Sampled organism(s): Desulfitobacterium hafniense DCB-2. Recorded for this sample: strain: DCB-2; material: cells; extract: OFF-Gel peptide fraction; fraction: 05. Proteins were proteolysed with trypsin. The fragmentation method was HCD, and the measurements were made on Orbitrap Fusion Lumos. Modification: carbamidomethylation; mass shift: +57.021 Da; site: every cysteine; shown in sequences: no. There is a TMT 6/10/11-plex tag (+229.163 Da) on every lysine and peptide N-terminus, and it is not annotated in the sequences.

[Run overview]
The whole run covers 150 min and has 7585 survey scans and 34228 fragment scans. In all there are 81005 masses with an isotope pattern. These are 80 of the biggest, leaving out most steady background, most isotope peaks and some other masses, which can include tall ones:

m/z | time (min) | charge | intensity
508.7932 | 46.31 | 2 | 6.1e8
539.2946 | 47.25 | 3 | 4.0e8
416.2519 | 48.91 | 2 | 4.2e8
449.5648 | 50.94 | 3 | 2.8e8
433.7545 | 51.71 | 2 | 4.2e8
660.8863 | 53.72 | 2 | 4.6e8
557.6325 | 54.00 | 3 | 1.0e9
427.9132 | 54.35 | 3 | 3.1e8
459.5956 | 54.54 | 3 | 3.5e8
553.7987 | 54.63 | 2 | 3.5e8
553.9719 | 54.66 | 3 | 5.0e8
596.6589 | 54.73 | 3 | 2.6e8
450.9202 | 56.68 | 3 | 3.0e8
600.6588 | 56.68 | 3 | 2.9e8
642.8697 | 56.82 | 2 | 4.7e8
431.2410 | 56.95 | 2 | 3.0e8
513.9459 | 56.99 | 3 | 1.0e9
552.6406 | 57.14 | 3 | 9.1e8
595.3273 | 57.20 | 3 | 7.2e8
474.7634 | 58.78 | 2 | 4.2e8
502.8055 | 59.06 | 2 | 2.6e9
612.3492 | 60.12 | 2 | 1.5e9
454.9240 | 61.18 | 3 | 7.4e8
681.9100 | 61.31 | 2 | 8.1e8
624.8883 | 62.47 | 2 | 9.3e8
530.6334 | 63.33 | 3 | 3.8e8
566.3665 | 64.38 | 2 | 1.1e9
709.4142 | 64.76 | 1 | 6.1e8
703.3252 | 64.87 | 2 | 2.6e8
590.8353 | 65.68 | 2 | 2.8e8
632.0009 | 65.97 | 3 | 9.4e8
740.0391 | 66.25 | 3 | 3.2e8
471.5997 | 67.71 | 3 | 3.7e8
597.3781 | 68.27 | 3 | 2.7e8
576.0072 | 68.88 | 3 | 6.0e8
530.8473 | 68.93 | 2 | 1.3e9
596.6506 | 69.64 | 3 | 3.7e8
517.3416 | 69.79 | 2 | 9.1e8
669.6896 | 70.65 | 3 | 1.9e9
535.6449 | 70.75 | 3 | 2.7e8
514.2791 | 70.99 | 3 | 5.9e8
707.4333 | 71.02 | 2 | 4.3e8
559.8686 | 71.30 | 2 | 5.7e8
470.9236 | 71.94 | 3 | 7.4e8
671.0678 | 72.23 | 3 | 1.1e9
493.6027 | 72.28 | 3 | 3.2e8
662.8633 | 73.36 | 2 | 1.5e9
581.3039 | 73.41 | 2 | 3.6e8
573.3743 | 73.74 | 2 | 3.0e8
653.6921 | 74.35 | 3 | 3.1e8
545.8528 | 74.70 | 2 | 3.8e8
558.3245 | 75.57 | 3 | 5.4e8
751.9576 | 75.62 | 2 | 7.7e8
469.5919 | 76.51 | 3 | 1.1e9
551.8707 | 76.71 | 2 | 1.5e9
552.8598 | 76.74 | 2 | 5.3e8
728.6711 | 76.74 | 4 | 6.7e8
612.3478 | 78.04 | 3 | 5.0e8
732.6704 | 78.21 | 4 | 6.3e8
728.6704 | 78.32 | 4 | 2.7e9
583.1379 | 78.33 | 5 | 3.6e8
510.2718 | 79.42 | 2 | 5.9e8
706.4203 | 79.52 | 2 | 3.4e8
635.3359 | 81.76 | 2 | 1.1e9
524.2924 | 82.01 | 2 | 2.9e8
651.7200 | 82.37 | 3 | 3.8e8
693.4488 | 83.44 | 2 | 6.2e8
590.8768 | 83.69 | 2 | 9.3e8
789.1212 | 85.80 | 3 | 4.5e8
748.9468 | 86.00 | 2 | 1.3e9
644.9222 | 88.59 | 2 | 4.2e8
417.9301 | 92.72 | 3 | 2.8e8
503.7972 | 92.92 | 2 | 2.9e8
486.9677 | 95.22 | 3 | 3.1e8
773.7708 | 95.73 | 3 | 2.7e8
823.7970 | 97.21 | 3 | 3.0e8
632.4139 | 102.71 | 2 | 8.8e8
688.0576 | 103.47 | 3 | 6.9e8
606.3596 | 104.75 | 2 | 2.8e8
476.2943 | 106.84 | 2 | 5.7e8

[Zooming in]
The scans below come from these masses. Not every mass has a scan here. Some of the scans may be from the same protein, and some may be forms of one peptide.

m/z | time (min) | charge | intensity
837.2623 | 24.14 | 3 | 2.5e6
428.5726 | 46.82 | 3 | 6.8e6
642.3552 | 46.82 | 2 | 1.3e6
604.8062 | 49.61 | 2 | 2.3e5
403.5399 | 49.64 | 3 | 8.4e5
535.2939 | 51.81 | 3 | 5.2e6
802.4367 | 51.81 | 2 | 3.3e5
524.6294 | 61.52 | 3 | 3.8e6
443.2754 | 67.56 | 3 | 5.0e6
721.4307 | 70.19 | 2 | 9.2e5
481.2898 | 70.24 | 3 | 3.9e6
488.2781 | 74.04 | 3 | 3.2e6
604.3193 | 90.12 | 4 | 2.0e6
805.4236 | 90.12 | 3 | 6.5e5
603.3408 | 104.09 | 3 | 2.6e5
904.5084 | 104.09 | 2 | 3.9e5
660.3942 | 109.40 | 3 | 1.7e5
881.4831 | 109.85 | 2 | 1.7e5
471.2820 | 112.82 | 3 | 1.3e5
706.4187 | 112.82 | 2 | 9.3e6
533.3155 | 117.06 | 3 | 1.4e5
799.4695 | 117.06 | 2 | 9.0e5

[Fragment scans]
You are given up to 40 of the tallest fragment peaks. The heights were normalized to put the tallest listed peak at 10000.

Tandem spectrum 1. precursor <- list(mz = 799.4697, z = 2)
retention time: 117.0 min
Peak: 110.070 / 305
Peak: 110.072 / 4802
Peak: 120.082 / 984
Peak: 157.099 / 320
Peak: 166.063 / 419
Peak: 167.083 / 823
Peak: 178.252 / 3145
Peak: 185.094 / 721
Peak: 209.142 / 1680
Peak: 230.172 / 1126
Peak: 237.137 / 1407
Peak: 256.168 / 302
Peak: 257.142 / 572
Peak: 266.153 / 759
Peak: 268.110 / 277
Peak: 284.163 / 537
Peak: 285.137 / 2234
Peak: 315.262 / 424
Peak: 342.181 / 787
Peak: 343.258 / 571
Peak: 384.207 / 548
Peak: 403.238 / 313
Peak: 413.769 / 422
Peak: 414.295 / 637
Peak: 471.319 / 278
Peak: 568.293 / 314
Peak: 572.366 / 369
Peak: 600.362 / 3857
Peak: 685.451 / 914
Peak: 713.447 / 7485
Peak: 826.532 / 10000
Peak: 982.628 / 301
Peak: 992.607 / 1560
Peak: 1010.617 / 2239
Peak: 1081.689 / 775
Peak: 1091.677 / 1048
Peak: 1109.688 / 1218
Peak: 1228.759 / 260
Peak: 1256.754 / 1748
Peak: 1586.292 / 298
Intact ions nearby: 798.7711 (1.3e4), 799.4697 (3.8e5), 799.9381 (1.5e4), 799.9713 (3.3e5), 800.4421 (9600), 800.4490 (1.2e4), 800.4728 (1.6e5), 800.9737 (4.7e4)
What each peak is:
- y3, 342.181
- b1, 343.258
- b2, 414.295
- b3, 471.319
- b4, 600.362
- b5, 713.447
- b6, 826.532
- b8, 1010.617
- b9, 1109.688
- b10, 1256.754
- b8-18, 992.607
- b9-18, 1091.677
- a1, 315.262
- a4, 572.366
- a5, 685.451
- a8, 982.628
- a9, 1081.689
- a10, 1228.759
- int PS-28, 157.099
- int PS-18, 167.083
- int PS, 185.094
- int HV-28, 209.142
- int HV, 237.137
- int FH-28, 257.142
- int PSV-18, 266.153
- int PSV, 284.163
- int FH, 285.137
- int VFH, 384.207
- int PSVFH, 568.293
- immonium H, 110.072
- immonium F, 120.082
- cleaved tag, 230.172
Best candidate: IAGELLPSVFHVS, probability 99%

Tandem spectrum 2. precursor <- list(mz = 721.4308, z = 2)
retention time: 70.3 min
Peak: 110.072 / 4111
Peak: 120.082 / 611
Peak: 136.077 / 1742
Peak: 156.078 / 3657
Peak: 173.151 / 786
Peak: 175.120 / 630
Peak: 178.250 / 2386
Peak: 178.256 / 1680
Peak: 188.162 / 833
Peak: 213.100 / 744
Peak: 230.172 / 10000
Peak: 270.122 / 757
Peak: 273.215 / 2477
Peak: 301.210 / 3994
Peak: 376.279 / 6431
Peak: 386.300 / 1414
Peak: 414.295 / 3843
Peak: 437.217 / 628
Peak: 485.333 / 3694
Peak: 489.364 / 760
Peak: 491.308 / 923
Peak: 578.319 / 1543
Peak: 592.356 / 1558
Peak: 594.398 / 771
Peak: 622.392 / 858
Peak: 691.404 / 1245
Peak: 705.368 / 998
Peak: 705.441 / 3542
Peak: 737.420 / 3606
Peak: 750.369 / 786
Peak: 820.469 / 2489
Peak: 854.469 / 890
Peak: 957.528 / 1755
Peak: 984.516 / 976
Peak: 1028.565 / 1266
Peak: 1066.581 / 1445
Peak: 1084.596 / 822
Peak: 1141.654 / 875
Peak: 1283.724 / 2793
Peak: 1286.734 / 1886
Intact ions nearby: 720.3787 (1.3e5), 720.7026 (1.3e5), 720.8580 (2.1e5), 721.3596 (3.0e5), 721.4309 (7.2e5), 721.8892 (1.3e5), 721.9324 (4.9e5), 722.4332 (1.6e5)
What each peak is:
- y1, 376.279
- y2, 491.308
- y3, 592.356
- y4, 705.441
- y5, 820.469
- y6, 957.528
- y7, 1028.565
- y8, 1141.654
- b1, 301.210
- b2, 414.295
- b3, 485.333
- b4, 622.392
- b5, 737.420
- b8, 1066.581
- a1, 273.215
- a2, 386.300
- a4, 594.398
- int LAHD, 437.217
- immonium H, 110.072
- cleaved tag, 230.172
Best candidate: ALAHDLTDK, probability 99%

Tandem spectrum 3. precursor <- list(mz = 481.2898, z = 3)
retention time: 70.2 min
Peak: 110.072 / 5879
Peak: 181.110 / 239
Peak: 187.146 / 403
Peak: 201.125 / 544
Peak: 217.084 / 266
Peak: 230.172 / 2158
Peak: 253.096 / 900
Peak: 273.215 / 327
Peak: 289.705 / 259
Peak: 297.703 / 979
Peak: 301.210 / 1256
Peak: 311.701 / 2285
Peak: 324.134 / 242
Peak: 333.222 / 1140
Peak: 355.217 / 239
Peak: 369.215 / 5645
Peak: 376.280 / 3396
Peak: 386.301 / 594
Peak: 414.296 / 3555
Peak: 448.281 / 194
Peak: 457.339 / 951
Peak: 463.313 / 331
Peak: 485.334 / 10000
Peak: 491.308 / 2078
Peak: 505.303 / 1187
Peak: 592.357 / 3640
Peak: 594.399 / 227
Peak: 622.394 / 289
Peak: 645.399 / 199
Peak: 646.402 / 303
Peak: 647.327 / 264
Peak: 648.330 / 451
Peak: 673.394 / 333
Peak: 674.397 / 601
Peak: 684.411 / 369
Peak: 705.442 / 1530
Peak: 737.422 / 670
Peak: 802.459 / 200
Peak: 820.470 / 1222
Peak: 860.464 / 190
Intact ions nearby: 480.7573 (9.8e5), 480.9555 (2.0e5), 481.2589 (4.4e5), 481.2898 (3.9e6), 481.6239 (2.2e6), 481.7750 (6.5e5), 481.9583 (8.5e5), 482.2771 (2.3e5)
Same neutral mass as scan 2, in a different charge state and at about the same time. The peaks in common include scan 2's b3, b4, b5, y1, y2, y3, y4 and y5.
What each peak is:
- y1, 376.280
- y2, 491.308
- y3, 592.357
- y4, 705.442
- y5, 820.470
- b1, 301.210
- b2, 414.296
- b3, 485.334
- b4, 622.394
- b4^2+, 311.701
- b5, 737.422
- b5^2+, 369.215
- y5-18, 802.459
- a1, 273.215
- a2, 386.301
- a3, 457.339
- a4, 594.399
- int TD, 217.084
- int HD, 253.096
- int AHD, 324.134
- immonium H, 110.072
- cleaved tag, 230.172
Best candidate: ALAHDLTDK, probability 99%

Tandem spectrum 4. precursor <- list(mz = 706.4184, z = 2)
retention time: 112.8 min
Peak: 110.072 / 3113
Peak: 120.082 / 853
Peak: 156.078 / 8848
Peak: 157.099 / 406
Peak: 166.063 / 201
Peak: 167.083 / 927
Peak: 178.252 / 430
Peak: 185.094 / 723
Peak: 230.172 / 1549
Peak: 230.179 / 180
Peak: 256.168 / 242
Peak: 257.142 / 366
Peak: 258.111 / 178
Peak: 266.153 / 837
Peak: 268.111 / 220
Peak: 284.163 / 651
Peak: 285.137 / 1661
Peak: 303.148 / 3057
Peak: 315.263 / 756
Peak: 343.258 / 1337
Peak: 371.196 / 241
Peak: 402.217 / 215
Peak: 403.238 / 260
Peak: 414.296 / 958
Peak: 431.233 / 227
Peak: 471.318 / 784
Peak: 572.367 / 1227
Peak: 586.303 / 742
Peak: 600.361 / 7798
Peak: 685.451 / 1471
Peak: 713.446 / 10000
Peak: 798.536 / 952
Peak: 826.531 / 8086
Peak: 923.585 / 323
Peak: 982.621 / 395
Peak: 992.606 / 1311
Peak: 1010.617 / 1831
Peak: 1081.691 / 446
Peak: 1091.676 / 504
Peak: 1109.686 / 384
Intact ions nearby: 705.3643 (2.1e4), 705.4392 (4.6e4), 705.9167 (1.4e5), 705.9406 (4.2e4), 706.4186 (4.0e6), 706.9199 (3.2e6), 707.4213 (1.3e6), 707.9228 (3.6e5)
Relative to scan 1, the neutral mass is about 186.10 Da lighter. The peaks in common include scan 1's b1, b2, b3, b4, b5, b6, b8 and b9. Moved by the same mass: that scan's y3 to 156.078 (y1 here).
What each peak is:
- y1, 156.078
- y2, 303.148
- y3, 402.217
- y5, 586.303
- b1, 343.258
- b2, 414.296
- b3, 471.318
- b4, 600.361
- b5, 713.446
- b6, 826.531
- b7, 923.585
- b8, 1010.617
- b9, 1109.686
- y2-18, 285.137
- b8-18, 992.606
- b9-18, 1091.676
- a1, 315.263
- a4, 572.367
- a5, 685.451
- a6, 798.536
- a8, 982.621
- a9, 1081.691
- int PS-28, 157.099
- int PS-18, 167.083
- int PS, 185.094
- int AGE, 258.111
- int PSV-18, 266.153
- int PSV, 284.163
- int AGEL, 371.196
- int PSVF, 431.233
- immonium H, 110.072
- immonium F, 120.082
- cleaved tag, 230.172
Best candidate: IAGELLPSVFH, probability 99%

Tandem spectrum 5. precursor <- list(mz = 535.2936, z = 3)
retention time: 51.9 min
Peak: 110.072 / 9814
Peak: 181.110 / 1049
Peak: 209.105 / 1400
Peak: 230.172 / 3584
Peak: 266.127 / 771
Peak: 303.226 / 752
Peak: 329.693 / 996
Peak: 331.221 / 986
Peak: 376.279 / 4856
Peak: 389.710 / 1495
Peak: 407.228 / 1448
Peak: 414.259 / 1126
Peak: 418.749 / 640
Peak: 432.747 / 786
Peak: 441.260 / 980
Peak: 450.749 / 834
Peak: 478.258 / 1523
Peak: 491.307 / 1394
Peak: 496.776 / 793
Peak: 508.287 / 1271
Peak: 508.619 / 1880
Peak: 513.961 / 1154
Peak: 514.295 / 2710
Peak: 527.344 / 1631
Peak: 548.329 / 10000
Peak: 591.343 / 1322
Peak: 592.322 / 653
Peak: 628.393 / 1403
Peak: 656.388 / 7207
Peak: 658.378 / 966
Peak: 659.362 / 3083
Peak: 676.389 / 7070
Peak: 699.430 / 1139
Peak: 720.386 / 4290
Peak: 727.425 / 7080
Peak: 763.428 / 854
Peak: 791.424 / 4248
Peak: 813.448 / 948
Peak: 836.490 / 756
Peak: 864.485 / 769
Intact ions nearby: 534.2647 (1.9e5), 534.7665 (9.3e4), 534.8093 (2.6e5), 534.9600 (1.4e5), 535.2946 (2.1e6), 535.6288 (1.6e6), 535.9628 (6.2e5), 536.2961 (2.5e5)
What each peak is:
- y1, 376.279
- y2, 491.307
- y3, 548.329
- y4, 676.389
- y5, 813.448
- y5^2+, 407.228
- b1, 331.221
- b2, 478.258
- b3, 591.343
- b4, 720.386
- b5, 791.424
- y4-18, 658.378
- y4-17, 659.362
- y4-18^2+, 329.693
- b2-64, 414.259
- b3-64, 527.344
- b4-64, 656.388
- b5-64, 727.425
- b6-64, 864.485
- a1, 303.226
- a5, 763.428
- p-64^3+, 513.961
- int AH-28, 181.110
- int AH, 209.105
- int HQ, 266.127
- immonium H, 110.072
- cleaved tag, 230.172
Best candidate: TM(+15.99)LEAHQGDK, probability 99%

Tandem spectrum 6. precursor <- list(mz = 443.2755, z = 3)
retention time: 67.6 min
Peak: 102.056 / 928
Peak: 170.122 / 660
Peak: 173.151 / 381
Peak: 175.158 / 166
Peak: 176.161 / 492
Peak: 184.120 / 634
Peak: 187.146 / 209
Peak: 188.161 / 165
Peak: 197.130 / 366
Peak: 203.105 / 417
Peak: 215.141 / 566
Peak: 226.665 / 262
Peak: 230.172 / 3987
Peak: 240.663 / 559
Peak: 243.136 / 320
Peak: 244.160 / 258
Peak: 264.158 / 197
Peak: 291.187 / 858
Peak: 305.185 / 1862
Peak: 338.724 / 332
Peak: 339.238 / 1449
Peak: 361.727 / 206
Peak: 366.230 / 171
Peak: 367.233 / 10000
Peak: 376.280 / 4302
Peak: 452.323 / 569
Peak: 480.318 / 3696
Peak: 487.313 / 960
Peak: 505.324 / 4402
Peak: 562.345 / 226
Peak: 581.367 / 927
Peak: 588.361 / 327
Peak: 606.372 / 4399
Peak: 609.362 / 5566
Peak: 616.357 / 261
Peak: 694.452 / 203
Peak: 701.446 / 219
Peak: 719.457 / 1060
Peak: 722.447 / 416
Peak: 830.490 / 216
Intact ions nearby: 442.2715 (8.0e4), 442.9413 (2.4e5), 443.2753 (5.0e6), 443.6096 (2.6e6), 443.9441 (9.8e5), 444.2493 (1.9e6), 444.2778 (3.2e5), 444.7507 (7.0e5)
What each peak is:
- y1, 376.280
- y2, 505.324
- y3, 606.372
- y4, 719.457
- b1, 367.233
- b1^2+, 184.120
- b2, 480.318
- b2^2+, 240.663
- b3, 609.362
- b3^2+, 305.185
- b4, 722.447
- b4^2+, 361.727
- y2-18, 487.313
- y2-18^2+, 244.160
- y3-18, 588.361
- y4-18, 701.446
- y5-18, 830.490
- a1, 339.238
- a2, 452.323
- a3, 581.367
- a4, 694.452
- int LT-28, 187.146
- int LT-18, 197.130
- int LT, 215.141
- int LE, 243.136
- immonium E, 102.056
- cleaved tag, 230.172
Best candidate: HLELTEK, probability 50%; HLEITEK, probability 50%
The I/L forms fit the peaks equally well.

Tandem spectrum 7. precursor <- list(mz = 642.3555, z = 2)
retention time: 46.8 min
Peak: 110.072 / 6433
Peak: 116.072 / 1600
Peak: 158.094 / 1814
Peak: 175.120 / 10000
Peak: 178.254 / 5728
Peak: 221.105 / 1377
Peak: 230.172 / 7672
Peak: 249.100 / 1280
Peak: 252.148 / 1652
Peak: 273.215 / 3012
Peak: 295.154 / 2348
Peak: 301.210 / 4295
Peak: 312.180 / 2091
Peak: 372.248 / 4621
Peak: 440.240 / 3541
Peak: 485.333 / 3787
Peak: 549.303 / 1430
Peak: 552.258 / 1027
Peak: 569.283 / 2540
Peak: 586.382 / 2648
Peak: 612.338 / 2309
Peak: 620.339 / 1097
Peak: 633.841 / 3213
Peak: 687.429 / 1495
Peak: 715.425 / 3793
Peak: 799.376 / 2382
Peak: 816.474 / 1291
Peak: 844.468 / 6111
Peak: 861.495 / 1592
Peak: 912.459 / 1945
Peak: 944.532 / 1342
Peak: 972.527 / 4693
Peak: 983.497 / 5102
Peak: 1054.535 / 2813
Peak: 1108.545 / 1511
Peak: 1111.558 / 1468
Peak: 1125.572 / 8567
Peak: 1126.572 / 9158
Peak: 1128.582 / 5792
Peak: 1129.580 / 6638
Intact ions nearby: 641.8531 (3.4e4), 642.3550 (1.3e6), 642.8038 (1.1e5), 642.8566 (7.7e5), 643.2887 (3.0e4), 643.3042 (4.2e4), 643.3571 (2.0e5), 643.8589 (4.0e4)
What each peak is:
- y1, 175.120
- y2, 312.180
- y3, 440.240
- y4, 569.283
- y6, 799.376
- y7, 912.459
- y8, 983.497
- b1, 301.210
- b2, 372.248
- b3, 485.333
- b4, 586.382
- b5, 715.425
- b6, 844.468
- b7, 972.527
- y1-17, 158.094
- y2-17, 295.154
- y4-17, 552.258
- a1, 273.215
- a5, 687.429
- a6, 816.474
- a7, 944.532
- p-17^2+, 633.841
- immonium H, 110.072
- cleaved tag, 230.172
Best candidate: AALTEEQHR, probability 99%

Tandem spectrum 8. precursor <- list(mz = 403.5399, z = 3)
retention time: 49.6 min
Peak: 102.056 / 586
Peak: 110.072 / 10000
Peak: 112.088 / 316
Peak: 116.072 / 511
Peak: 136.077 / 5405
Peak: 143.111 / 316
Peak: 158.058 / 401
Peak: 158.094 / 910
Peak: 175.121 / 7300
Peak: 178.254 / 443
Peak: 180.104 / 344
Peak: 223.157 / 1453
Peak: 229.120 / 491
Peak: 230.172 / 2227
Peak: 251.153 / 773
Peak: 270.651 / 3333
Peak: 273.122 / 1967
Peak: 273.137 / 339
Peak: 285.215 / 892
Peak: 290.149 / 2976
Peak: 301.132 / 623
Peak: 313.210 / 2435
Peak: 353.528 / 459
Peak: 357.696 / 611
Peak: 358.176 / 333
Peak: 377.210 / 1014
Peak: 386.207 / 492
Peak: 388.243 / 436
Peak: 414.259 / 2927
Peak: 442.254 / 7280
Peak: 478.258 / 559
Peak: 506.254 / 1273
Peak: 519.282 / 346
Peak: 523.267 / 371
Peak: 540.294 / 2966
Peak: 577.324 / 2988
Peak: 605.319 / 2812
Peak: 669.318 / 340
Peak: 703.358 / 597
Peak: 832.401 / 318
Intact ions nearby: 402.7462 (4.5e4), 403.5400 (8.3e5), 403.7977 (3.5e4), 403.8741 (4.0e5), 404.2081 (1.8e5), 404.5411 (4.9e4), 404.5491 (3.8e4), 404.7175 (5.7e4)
What each peak is:
- y1, 175.121
- y2, 290.149
- y4, 540.294
- y4^2+, 270.651
- y5, 703.358
- y6, 832.401
- b1, 377.210
- b2, 506.254
- b3, 669.318
- y1-17, 158.094
- y2-17, 273.122
- y3-17, 386.207
- y4-17, 523.267
- b2-64, 442.254
- b3-64, 605.319
- a2, 478.258
- int HI-28, 223.157
- int ID, 229.120
- int HI, 251.153
- int YH-28, 273.137
- int YH, 301.132
- immonium E, 102.056
- immonium H, 110.072
- immonium R-17, 112.088
- immonium Y, 136.077
- cleaved tag, 230.172
Best candidate: M(+15.99)EYHIDR, probability 99%

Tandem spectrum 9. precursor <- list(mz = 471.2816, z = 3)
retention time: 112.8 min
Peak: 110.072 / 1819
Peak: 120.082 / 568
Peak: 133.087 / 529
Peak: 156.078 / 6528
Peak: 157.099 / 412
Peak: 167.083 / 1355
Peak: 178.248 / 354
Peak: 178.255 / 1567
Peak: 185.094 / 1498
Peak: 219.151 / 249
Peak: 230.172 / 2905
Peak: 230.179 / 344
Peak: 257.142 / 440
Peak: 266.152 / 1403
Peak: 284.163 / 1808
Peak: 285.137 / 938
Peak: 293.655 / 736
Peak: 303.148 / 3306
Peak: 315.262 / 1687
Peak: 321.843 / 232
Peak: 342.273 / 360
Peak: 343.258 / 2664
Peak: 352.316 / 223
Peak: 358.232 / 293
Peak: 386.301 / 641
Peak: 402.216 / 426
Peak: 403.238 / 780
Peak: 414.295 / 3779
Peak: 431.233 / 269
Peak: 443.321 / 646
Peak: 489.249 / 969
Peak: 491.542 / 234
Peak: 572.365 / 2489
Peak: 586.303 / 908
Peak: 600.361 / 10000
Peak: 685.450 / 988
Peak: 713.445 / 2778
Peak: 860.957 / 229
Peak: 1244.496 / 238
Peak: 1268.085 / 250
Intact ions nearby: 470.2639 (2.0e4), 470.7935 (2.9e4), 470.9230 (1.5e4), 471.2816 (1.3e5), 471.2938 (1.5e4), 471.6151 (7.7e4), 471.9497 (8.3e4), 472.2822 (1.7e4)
The same neutral mass as scan 4, in a different charge state and at about the same time. Recurring here: scan 4's b1, b2, b4, b5, y1, y2, y3 and y5.
What each peak is:
- y1, 156.078
- y2, 303.148
- y3, 402.216
- y4, 489.249
- y5, 586.303
- y5^2+, 293.655
- b1, 343.258
- b2, 414.295
- b4, 600.361
- b5, 713.445
- y2-18, 285.137
- a1, 315.262
- a2, 386.301
- a3, 443.321
- a4, 572.365
- a5, 685.450
- int PS-28, 157.099
- int PS-18, 167.083
- int PS, 185.094
- int PSV-18, 266.152
- int PSV, 284.163
- int PSVF, 431.233
- immonium H, 110.072
- immonium F, 120.082
- cleaved tag, 230.172
Best candidate: IAGELLPSVFH, probability 99%

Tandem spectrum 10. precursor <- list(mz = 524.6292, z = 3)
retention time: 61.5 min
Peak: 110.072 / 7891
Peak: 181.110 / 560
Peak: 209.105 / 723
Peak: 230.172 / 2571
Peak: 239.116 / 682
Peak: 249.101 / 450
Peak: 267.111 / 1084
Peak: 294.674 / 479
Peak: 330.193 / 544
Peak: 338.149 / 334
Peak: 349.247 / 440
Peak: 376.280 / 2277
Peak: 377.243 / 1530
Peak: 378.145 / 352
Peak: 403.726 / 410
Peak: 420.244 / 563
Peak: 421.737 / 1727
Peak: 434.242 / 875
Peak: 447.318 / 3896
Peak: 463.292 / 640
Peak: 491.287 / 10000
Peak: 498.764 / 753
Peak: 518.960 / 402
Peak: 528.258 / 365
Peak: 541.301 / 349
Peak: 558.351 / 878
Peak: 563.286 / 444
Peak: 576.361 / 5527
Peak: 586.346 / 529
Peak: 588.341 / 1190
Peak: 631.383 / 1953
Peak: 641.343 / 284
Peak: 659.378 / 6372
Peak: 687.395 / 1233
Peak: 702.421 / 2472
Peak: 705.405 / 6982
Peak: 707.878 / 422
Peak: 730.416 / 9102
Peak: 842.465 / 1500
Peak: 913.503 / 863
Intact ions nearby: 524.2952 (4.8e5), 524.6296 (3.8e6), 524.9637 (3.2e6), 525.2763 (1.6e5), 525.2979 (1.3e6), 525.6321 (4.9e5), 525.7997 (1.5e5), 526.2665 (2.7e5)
What each peak is:
- y1, 376.280
- y2, 447.318
- y3, 576.361
- y4, 705.405
- y5, 842.465
- y5^2+, 421.737
- y6, 913.503
- y8^2+, 541.301
- b1, 377.243
- b2, 491.287
- b3, 588.341
- b4, 659.378
- b5, 730.416
- b6^2+, 434.242
- b7^2+, 498.764
- b8^2+, 563.286
- y3-18, 558.351
- y4-18, 687.395
- a1, 349.247
- a2, 463.292
- a4, 631.383
- a5, 702.421
- int AH-28, 181.110
- int AH, 209.105
- int HE-28, 239.116
- int HE-18, 249.101
- int HE, 267.111
- int AHE, 338.149
- immonium H, 110.072
- cleaved tag, 230.172
Best candidate: FNPAAHEEAK, probability 99%

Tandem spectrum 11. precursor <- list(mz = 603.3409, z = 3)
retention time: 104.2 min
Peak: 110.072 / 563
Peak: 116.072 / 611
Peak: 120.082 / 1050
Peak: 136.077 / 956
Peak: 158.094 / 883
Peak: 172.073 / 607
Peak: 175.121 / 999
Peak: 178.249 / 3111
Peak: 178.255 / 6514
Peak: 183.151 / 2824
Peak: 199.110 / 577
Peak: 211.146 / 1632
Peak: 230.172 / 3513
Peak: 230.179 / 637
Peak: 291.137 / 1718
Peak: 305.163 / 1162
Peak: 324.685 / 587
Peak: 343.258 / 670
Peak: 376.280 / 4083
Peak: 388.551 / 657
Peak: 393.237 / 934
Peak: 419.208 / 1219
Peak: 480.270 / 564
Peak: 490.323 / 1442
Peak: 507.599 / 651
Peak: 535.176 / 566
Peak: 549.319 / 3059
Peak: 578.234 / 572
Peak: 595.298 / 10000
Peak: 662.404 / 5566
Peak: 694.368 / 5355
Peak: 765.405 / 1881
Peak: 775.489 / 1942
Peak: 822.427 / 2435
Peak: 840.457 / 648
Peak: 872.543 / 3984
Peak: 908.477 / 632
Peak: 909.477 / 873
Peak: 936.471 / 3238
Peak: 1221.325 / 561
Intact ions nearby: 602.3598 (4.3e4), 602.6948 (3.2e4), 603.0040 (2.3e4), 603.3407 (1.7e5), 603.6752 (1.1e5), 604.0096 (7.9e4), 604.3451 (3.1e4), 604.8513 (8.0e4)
What each peak is:
- y1, 175.121
- y4, 549.319
- y5, 662.404
- y6, 775.489
- y7, 872.543
- b1, 393.237
- b2, 480.270
- b3, 595.298
- b4, 694.368
- b5, 765.405
- b6, 822.427
- b7, 936.471
- y1-17, 158.094
- y2-17, 305.163
- y3-17, 419.208
- a7, 908.477
- int GN, 172.073
- int PI-28, 183.151
- int PI, 211.146
- immonium F, 120.082
- immonium Y, 136.077
- cleaved tag, 230.172
Best candidate: YSDVAGNPIILNFR, probability 99%

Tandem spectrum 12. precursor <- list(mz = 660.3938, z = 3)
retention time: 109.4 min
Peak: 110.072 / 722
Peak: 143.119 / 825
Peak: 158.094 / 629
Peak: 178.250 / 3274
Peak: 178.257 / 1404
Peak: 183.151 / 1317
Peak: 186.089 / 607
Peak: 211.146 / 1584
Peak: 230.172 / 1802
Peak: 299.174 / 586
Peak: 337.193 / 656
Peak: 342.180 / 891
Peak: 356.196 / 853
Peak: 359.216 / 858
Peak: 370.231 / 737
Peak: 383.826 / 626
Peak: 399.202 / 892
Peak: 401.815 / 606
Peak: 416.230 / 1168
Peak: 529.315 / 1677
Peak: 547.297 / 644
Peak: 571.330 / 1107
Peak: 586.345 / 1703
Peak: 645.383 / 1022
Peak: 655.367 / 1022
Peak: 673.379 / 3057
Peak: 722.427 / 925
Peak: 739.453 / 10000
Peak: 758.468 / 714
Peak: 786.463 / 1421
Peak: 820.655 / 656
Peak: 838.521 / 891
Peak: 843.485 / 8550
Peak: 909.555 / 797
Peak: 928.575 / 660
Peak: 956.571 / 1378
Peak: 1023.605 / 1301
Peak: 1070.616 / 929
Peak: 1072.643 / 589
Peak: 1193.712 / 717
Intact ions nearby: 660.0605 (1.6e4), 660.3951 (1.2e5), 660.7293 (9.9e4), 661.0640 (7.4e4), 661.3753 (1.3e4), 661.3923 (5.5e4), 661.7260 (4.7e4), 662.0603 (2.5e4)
What each peak is:
- y4, 416.230
- y5, 529.315
- y7, 739.453
- y7^2+, 370.231
- y8, 838.521
- y9, 909.555
- y10, 1023.605
- y12, 1193.712
- b1, 359.216
- b3, 586.345
- b4, 673.379
- b5, 786.463
- b6, 843.485
- b7, 956.571
- b8, 1070.616
- y1-17, 158.094
- y3-17, 342.180
- y4-17, 399.202
- y7-17, 722.427
- y13-17^2+, 645.383
- b4-18, 655.367
- a5, 758.468
- a7, 928.575
- int PL-28, 183.151
- int NA, 186.089
- int PL, 211.146
- int INA, 299.174
- int GINA, 356.196
- cleaved tag, 230.172
Best candidate: ELNSLGINAVPLIGPSR, probability 99%

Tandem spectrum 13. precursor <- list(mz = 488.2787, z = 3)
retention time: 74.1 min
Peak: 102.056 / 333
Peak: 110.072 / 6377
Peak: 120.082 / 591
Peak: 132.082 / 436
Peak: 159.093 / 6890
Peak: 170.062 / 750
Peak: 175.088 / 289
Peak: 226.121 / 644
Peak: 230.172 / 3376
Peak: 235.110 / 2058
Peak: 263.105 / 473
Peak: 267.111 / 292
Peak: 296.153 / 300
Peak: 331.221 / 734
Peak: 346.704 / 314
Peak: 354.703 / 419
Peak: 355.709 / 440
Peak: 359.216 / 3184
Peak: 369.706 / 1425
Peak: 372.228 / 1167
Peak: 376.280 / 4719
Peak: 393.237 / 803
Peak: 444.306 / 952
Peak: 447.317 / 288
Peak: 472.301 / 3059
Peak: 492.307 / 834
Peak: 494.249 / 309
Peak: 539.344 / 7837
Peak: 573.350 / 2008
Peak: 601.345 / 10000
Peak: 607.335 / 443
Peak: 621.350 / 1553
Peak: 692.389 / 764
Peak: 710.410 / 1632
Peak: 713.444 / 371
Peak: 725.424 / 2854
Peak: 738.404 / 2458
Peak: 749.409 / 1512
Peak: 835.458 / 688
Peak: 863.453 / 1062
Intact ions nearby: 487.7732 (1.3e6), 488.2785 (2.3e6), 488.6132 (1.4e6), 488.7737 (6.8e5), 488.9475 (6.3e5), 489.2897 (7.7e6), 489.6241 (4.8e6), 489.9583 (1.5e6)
What each peak is:
- y1, 376.280
- y2, 539.344
- y3, 725.424
- b1, 359.216
- b2, 472.301
- b3, 601.345
- b4, 738.404
- b4^2+, 369.706
- y3-17^2+, 354.703
- a1, 331.221
- a2, 444.306
- a3, 573.350
- a4, 710.410
- int EH, 267.111
- immonium E, 102.056
- immonium H, 110.072
- immonium W, 159.093
- cleaved tag, 230.172
Best candidate: EIEHWYK, probability 99%

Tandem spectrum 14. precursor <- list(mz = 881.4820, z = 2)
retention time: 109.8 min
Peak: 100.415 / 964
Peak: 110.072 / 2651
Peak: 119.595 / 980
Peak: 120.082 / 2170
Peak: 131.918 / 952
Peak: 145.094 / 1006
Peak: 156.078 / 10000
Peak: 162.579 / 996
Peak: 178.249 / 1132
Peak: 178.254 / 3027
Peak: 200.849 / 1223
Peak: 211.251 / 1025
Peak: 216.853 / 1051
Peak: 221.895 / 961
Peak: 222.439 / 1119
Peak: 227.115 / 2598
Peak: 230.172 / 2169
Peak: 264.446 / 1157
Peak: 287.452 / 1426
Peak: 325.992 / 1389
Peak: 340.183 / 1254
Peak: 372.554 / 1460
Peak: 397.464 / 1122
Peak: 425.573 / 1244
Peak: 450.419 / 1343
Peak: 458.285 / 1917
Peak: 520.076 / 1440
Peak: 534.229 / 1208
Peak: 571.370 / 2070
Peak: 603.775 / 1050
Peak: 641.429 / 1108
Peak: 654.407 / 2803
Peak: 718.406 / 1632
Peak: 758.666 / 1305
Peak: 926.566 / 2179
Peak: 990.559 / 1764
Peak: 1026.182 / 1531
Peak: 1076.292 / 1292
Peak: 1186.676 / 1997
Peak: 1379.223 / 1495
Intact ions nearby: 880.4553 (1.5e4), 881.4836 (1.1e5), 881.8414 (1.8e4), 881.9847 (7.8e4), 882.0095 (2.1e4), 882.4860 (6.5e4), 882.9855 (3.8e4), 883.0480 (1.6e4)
What each peak is:
- y1, 156.078
- y2, 227.115
- b2, 458.285
- b3, 571.370
- b4, 718.406
- b4-64, 654.407
- b9-64, 1186.676
- immonium H, 110.072
- immonium F, 120.082
- cleaved tag, 230.172
Best candidate: VELM(+15.99)LTGFNLATAH, probability 70%

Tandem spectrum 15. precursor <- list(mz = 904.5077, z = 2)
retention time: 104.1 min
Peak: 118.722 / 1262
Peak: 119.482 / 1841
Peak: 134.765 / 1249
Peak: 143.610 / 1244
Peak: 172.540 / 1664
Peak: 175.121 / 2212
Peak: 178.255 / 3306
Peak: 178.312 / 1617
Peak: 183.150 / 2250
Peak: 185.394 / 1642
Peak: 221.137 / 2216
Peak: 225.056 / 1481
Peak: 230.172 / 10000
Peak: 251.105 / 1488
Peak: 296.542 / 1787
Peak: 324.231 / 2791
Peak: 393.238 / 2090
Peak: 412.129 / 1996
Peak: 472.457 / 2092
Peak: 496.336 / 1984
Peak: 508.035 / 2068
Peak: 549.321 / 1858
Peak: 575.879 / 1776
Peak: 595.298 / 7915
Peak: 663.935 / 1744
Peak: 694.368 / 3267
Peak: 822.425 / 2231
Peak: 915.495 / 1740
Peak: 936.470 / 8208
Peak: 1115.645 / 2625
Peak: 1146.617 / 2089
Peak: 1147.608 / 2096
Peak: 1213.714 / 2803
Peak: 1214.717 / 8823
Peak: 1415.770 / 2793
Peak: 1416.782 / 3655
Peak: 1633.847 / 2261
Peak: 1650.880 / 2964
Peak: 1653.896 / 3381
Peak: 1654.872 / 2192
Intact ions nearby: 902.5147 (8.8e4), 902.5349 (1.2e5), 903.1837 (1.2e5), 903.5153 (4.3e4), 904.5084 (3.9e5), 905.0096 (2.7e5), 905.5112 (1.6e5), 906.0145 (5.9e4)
Same neutral mass as scan 11, at another charge and at about the same time. The peaks in common include scan 11's b1, b3, b4, b6, b7, y1 and y4.
What each peak is:
- y1, 175.121
- y4, 549.321
- y11, 1213.714
- y13, 1415.770
- b1, 393.238
- b3, 595.298
- b4, 694.368
- b6, 822.425
- b7, 936.470
- b9, 1146.617
- int PII, 324.231
- cleaved tag, 230.172
- y13 M+1, 1416.782
Best candidate: YSDVAGNPIILNFR, probability 99%

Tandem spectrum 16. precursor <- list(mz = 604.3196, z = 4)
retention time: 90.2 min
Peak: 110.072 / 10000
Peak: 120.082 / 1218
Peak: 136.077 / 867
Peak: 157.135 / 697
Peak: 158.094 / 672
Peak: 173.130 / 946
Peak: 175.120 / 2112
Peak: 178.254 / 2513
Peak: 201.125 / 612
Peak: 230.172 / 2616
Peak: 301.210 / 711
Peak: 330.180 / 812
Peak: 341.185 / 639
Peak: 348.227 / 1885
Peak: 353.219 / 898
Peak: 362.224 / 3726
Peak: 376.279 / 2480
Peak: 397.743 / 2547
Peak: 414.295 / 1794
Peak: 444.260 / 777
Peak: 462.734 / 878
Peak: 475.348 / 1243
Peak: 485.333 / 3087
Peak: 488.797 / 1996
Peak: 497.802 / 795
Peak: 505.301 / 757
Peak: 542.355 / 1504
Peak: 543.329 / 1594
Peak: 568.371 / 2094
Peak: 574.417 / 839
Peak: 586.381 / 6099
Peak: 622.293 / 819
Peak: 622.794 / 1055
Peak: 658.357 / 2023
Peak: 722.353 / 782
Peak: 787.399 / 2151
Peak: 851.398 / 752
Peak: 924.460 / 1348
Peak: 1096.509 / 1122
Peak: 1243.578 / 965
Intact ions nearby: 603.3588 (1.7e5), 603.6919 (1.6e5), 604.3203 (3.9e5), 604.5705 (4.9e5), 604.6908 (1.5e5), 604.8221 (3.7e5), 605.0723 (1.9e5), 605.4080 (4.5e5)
What each peak is:
- y1, 175.120
- y6, 722.353
- y7, 851.398
- b1, 301.210
- b2, 414.295
- b3, 485.333
- b4, 586.381
- b5^2+, 362.224
- b6^2+, 397.743
- b8^2+, 497.802
- y1-17, 158.094
- y4-64, 444.260
- y5-64, 543.329
- y6-64, 658.357
- y7-64, 787.399
- y8-64, 924.460
- y10-64, 1096.509
- y11-64, 1243.578
- b4-18, 568.371
- b5-18^2+, 353.219
- b8-18^2+, 488.797
- int LS-28, 173.130
- int LS, 201.125
- immonium H, 110.072
- immonium F, 120.082
- cleaved tag, 230.172
Best candidate: ALATHALSIFGDHQ(+0.98)DVM(+15.99)SVR, probability 98%

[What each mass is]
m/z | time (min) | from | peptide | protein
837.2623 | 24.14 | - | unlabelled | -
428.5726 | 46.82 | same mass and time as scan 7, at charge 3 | AALTEEQHR | Chromosome segregation ATPase-like protein (B8FVU9)
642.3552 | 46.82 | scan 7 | AALTEEQHR | Chromosome segregation ATPase-like protein (B8FVU9)
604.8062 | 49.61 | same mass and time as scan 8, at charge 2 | M(+15.99)EYHIDR | RNA-binding S4 domain protein (B8FT38)
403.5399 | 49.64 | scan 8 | M(+15.99)EYHIDR | RNA-binding S4 domain protein (B8FT38)
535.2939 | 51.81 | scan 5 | TM(+15.99)LEAHQGDK | pPIWI-RE three-gene island domain-containing protein (B8FVS5)
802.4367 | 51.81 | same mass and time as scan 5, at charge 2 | TM(+15.99)LEAHQGDK | pPIWI-RE three-gene island domain-containing protein (B8FVS5)
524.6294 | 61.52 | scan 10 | FNPAAHEEAK | Chromosome segregation ATPase-like protein (B8FVU9)
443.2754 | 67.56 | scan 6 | HLELTEK (I or L uncertain) | Chromosome segregation ATPase-like protein (B8FVU9)
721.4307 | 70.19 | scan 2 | ALAHDLTDK | pPIWI-RE three-gene island domain-containing protein (B8FVS5)
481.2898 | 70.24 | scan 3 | ALAHDLTDK | pPIWI-RE three-gene island domain-containing protein (B8FVS5)
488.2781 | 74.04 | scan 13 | EIEHWYK | pPIWI-RE three-gene island domain-containing protein (B8FVS5)
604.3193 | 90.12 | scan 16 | ALATHALSIFGDHQ(+0.98)DVM(+15.99)SVR | Pyruvate:ferredoxin oxidoreductase (B8FY18)
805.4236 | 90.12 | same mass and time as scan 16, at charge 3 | ALATHALSIFGDHQ(+0.98)DVM(+15.99)SVR | Pyruvate:ferredoxin oxidoreductase (B8FY18)
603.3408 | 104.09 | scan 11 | YSDVAGNPIILNFR | pPIWI-RE three-gene island domain-containing protein (B8FVS5)
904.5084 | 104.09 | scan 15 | YSDVAGNPIILNFR | pPIWI-RE three-gene island domain-containing protein (B8FVS5)
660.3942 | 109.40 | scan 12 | ELNSLGINAVPLIGPSR | pPIWI-RE three-gene island domain-containing protein (B8FVS5)
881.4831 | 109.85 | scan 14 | VELM(+15.99)LTGFNLATAH (uncertain) | pPIWI-RE three-gene island domain-containing protein (B8FVS5), if the peptide is right
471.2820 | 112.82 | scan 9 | IAGELLPSVFH | Pyruvate:ferredoxin oxidoreductase (B8FY18)
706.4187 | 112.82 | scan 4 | IAGELLPSVFH | Pyruvate:ferredoxin oxidoreductase (B8FY18)
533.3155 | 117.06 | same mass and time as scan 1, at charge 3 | IAGELLPSVFHVS | Pyruvate:ferredoxin oxidoreductase (B8FY18)
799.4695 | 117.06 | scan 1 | IAGELLPSVFHVS | Pyruvate:ferredoxin oxidoreductase (B8FY18)

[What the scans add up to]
- Scans 1, 4, 9 and 16: 3 peptides of Pyruvate:ferredoxin oxidoreductase (Dhaf_0054, B8FY18). These scans cover residues 99-111 and 114-133 of its 1176 residues.
- Scans 2, 3, 5, 11, 12, 13 and 15: 5 peptides of pPIWI-RE three-gene island domain-containing protein (Dhaf_0646, B8FVS5). These scans cover residues 284-300, 466-479, 516-524, 775-781 and 998-1007 of its 1025 residues. Scan 14 may belong here too.
- Scans 6, 7 and 10: 3 peptides of Chromosome segregation ATPase-like protein (Dhaf_0670, B8FVU9). These scans cover residues 56-65, 273-279 and 301-309 of its 1159 residues.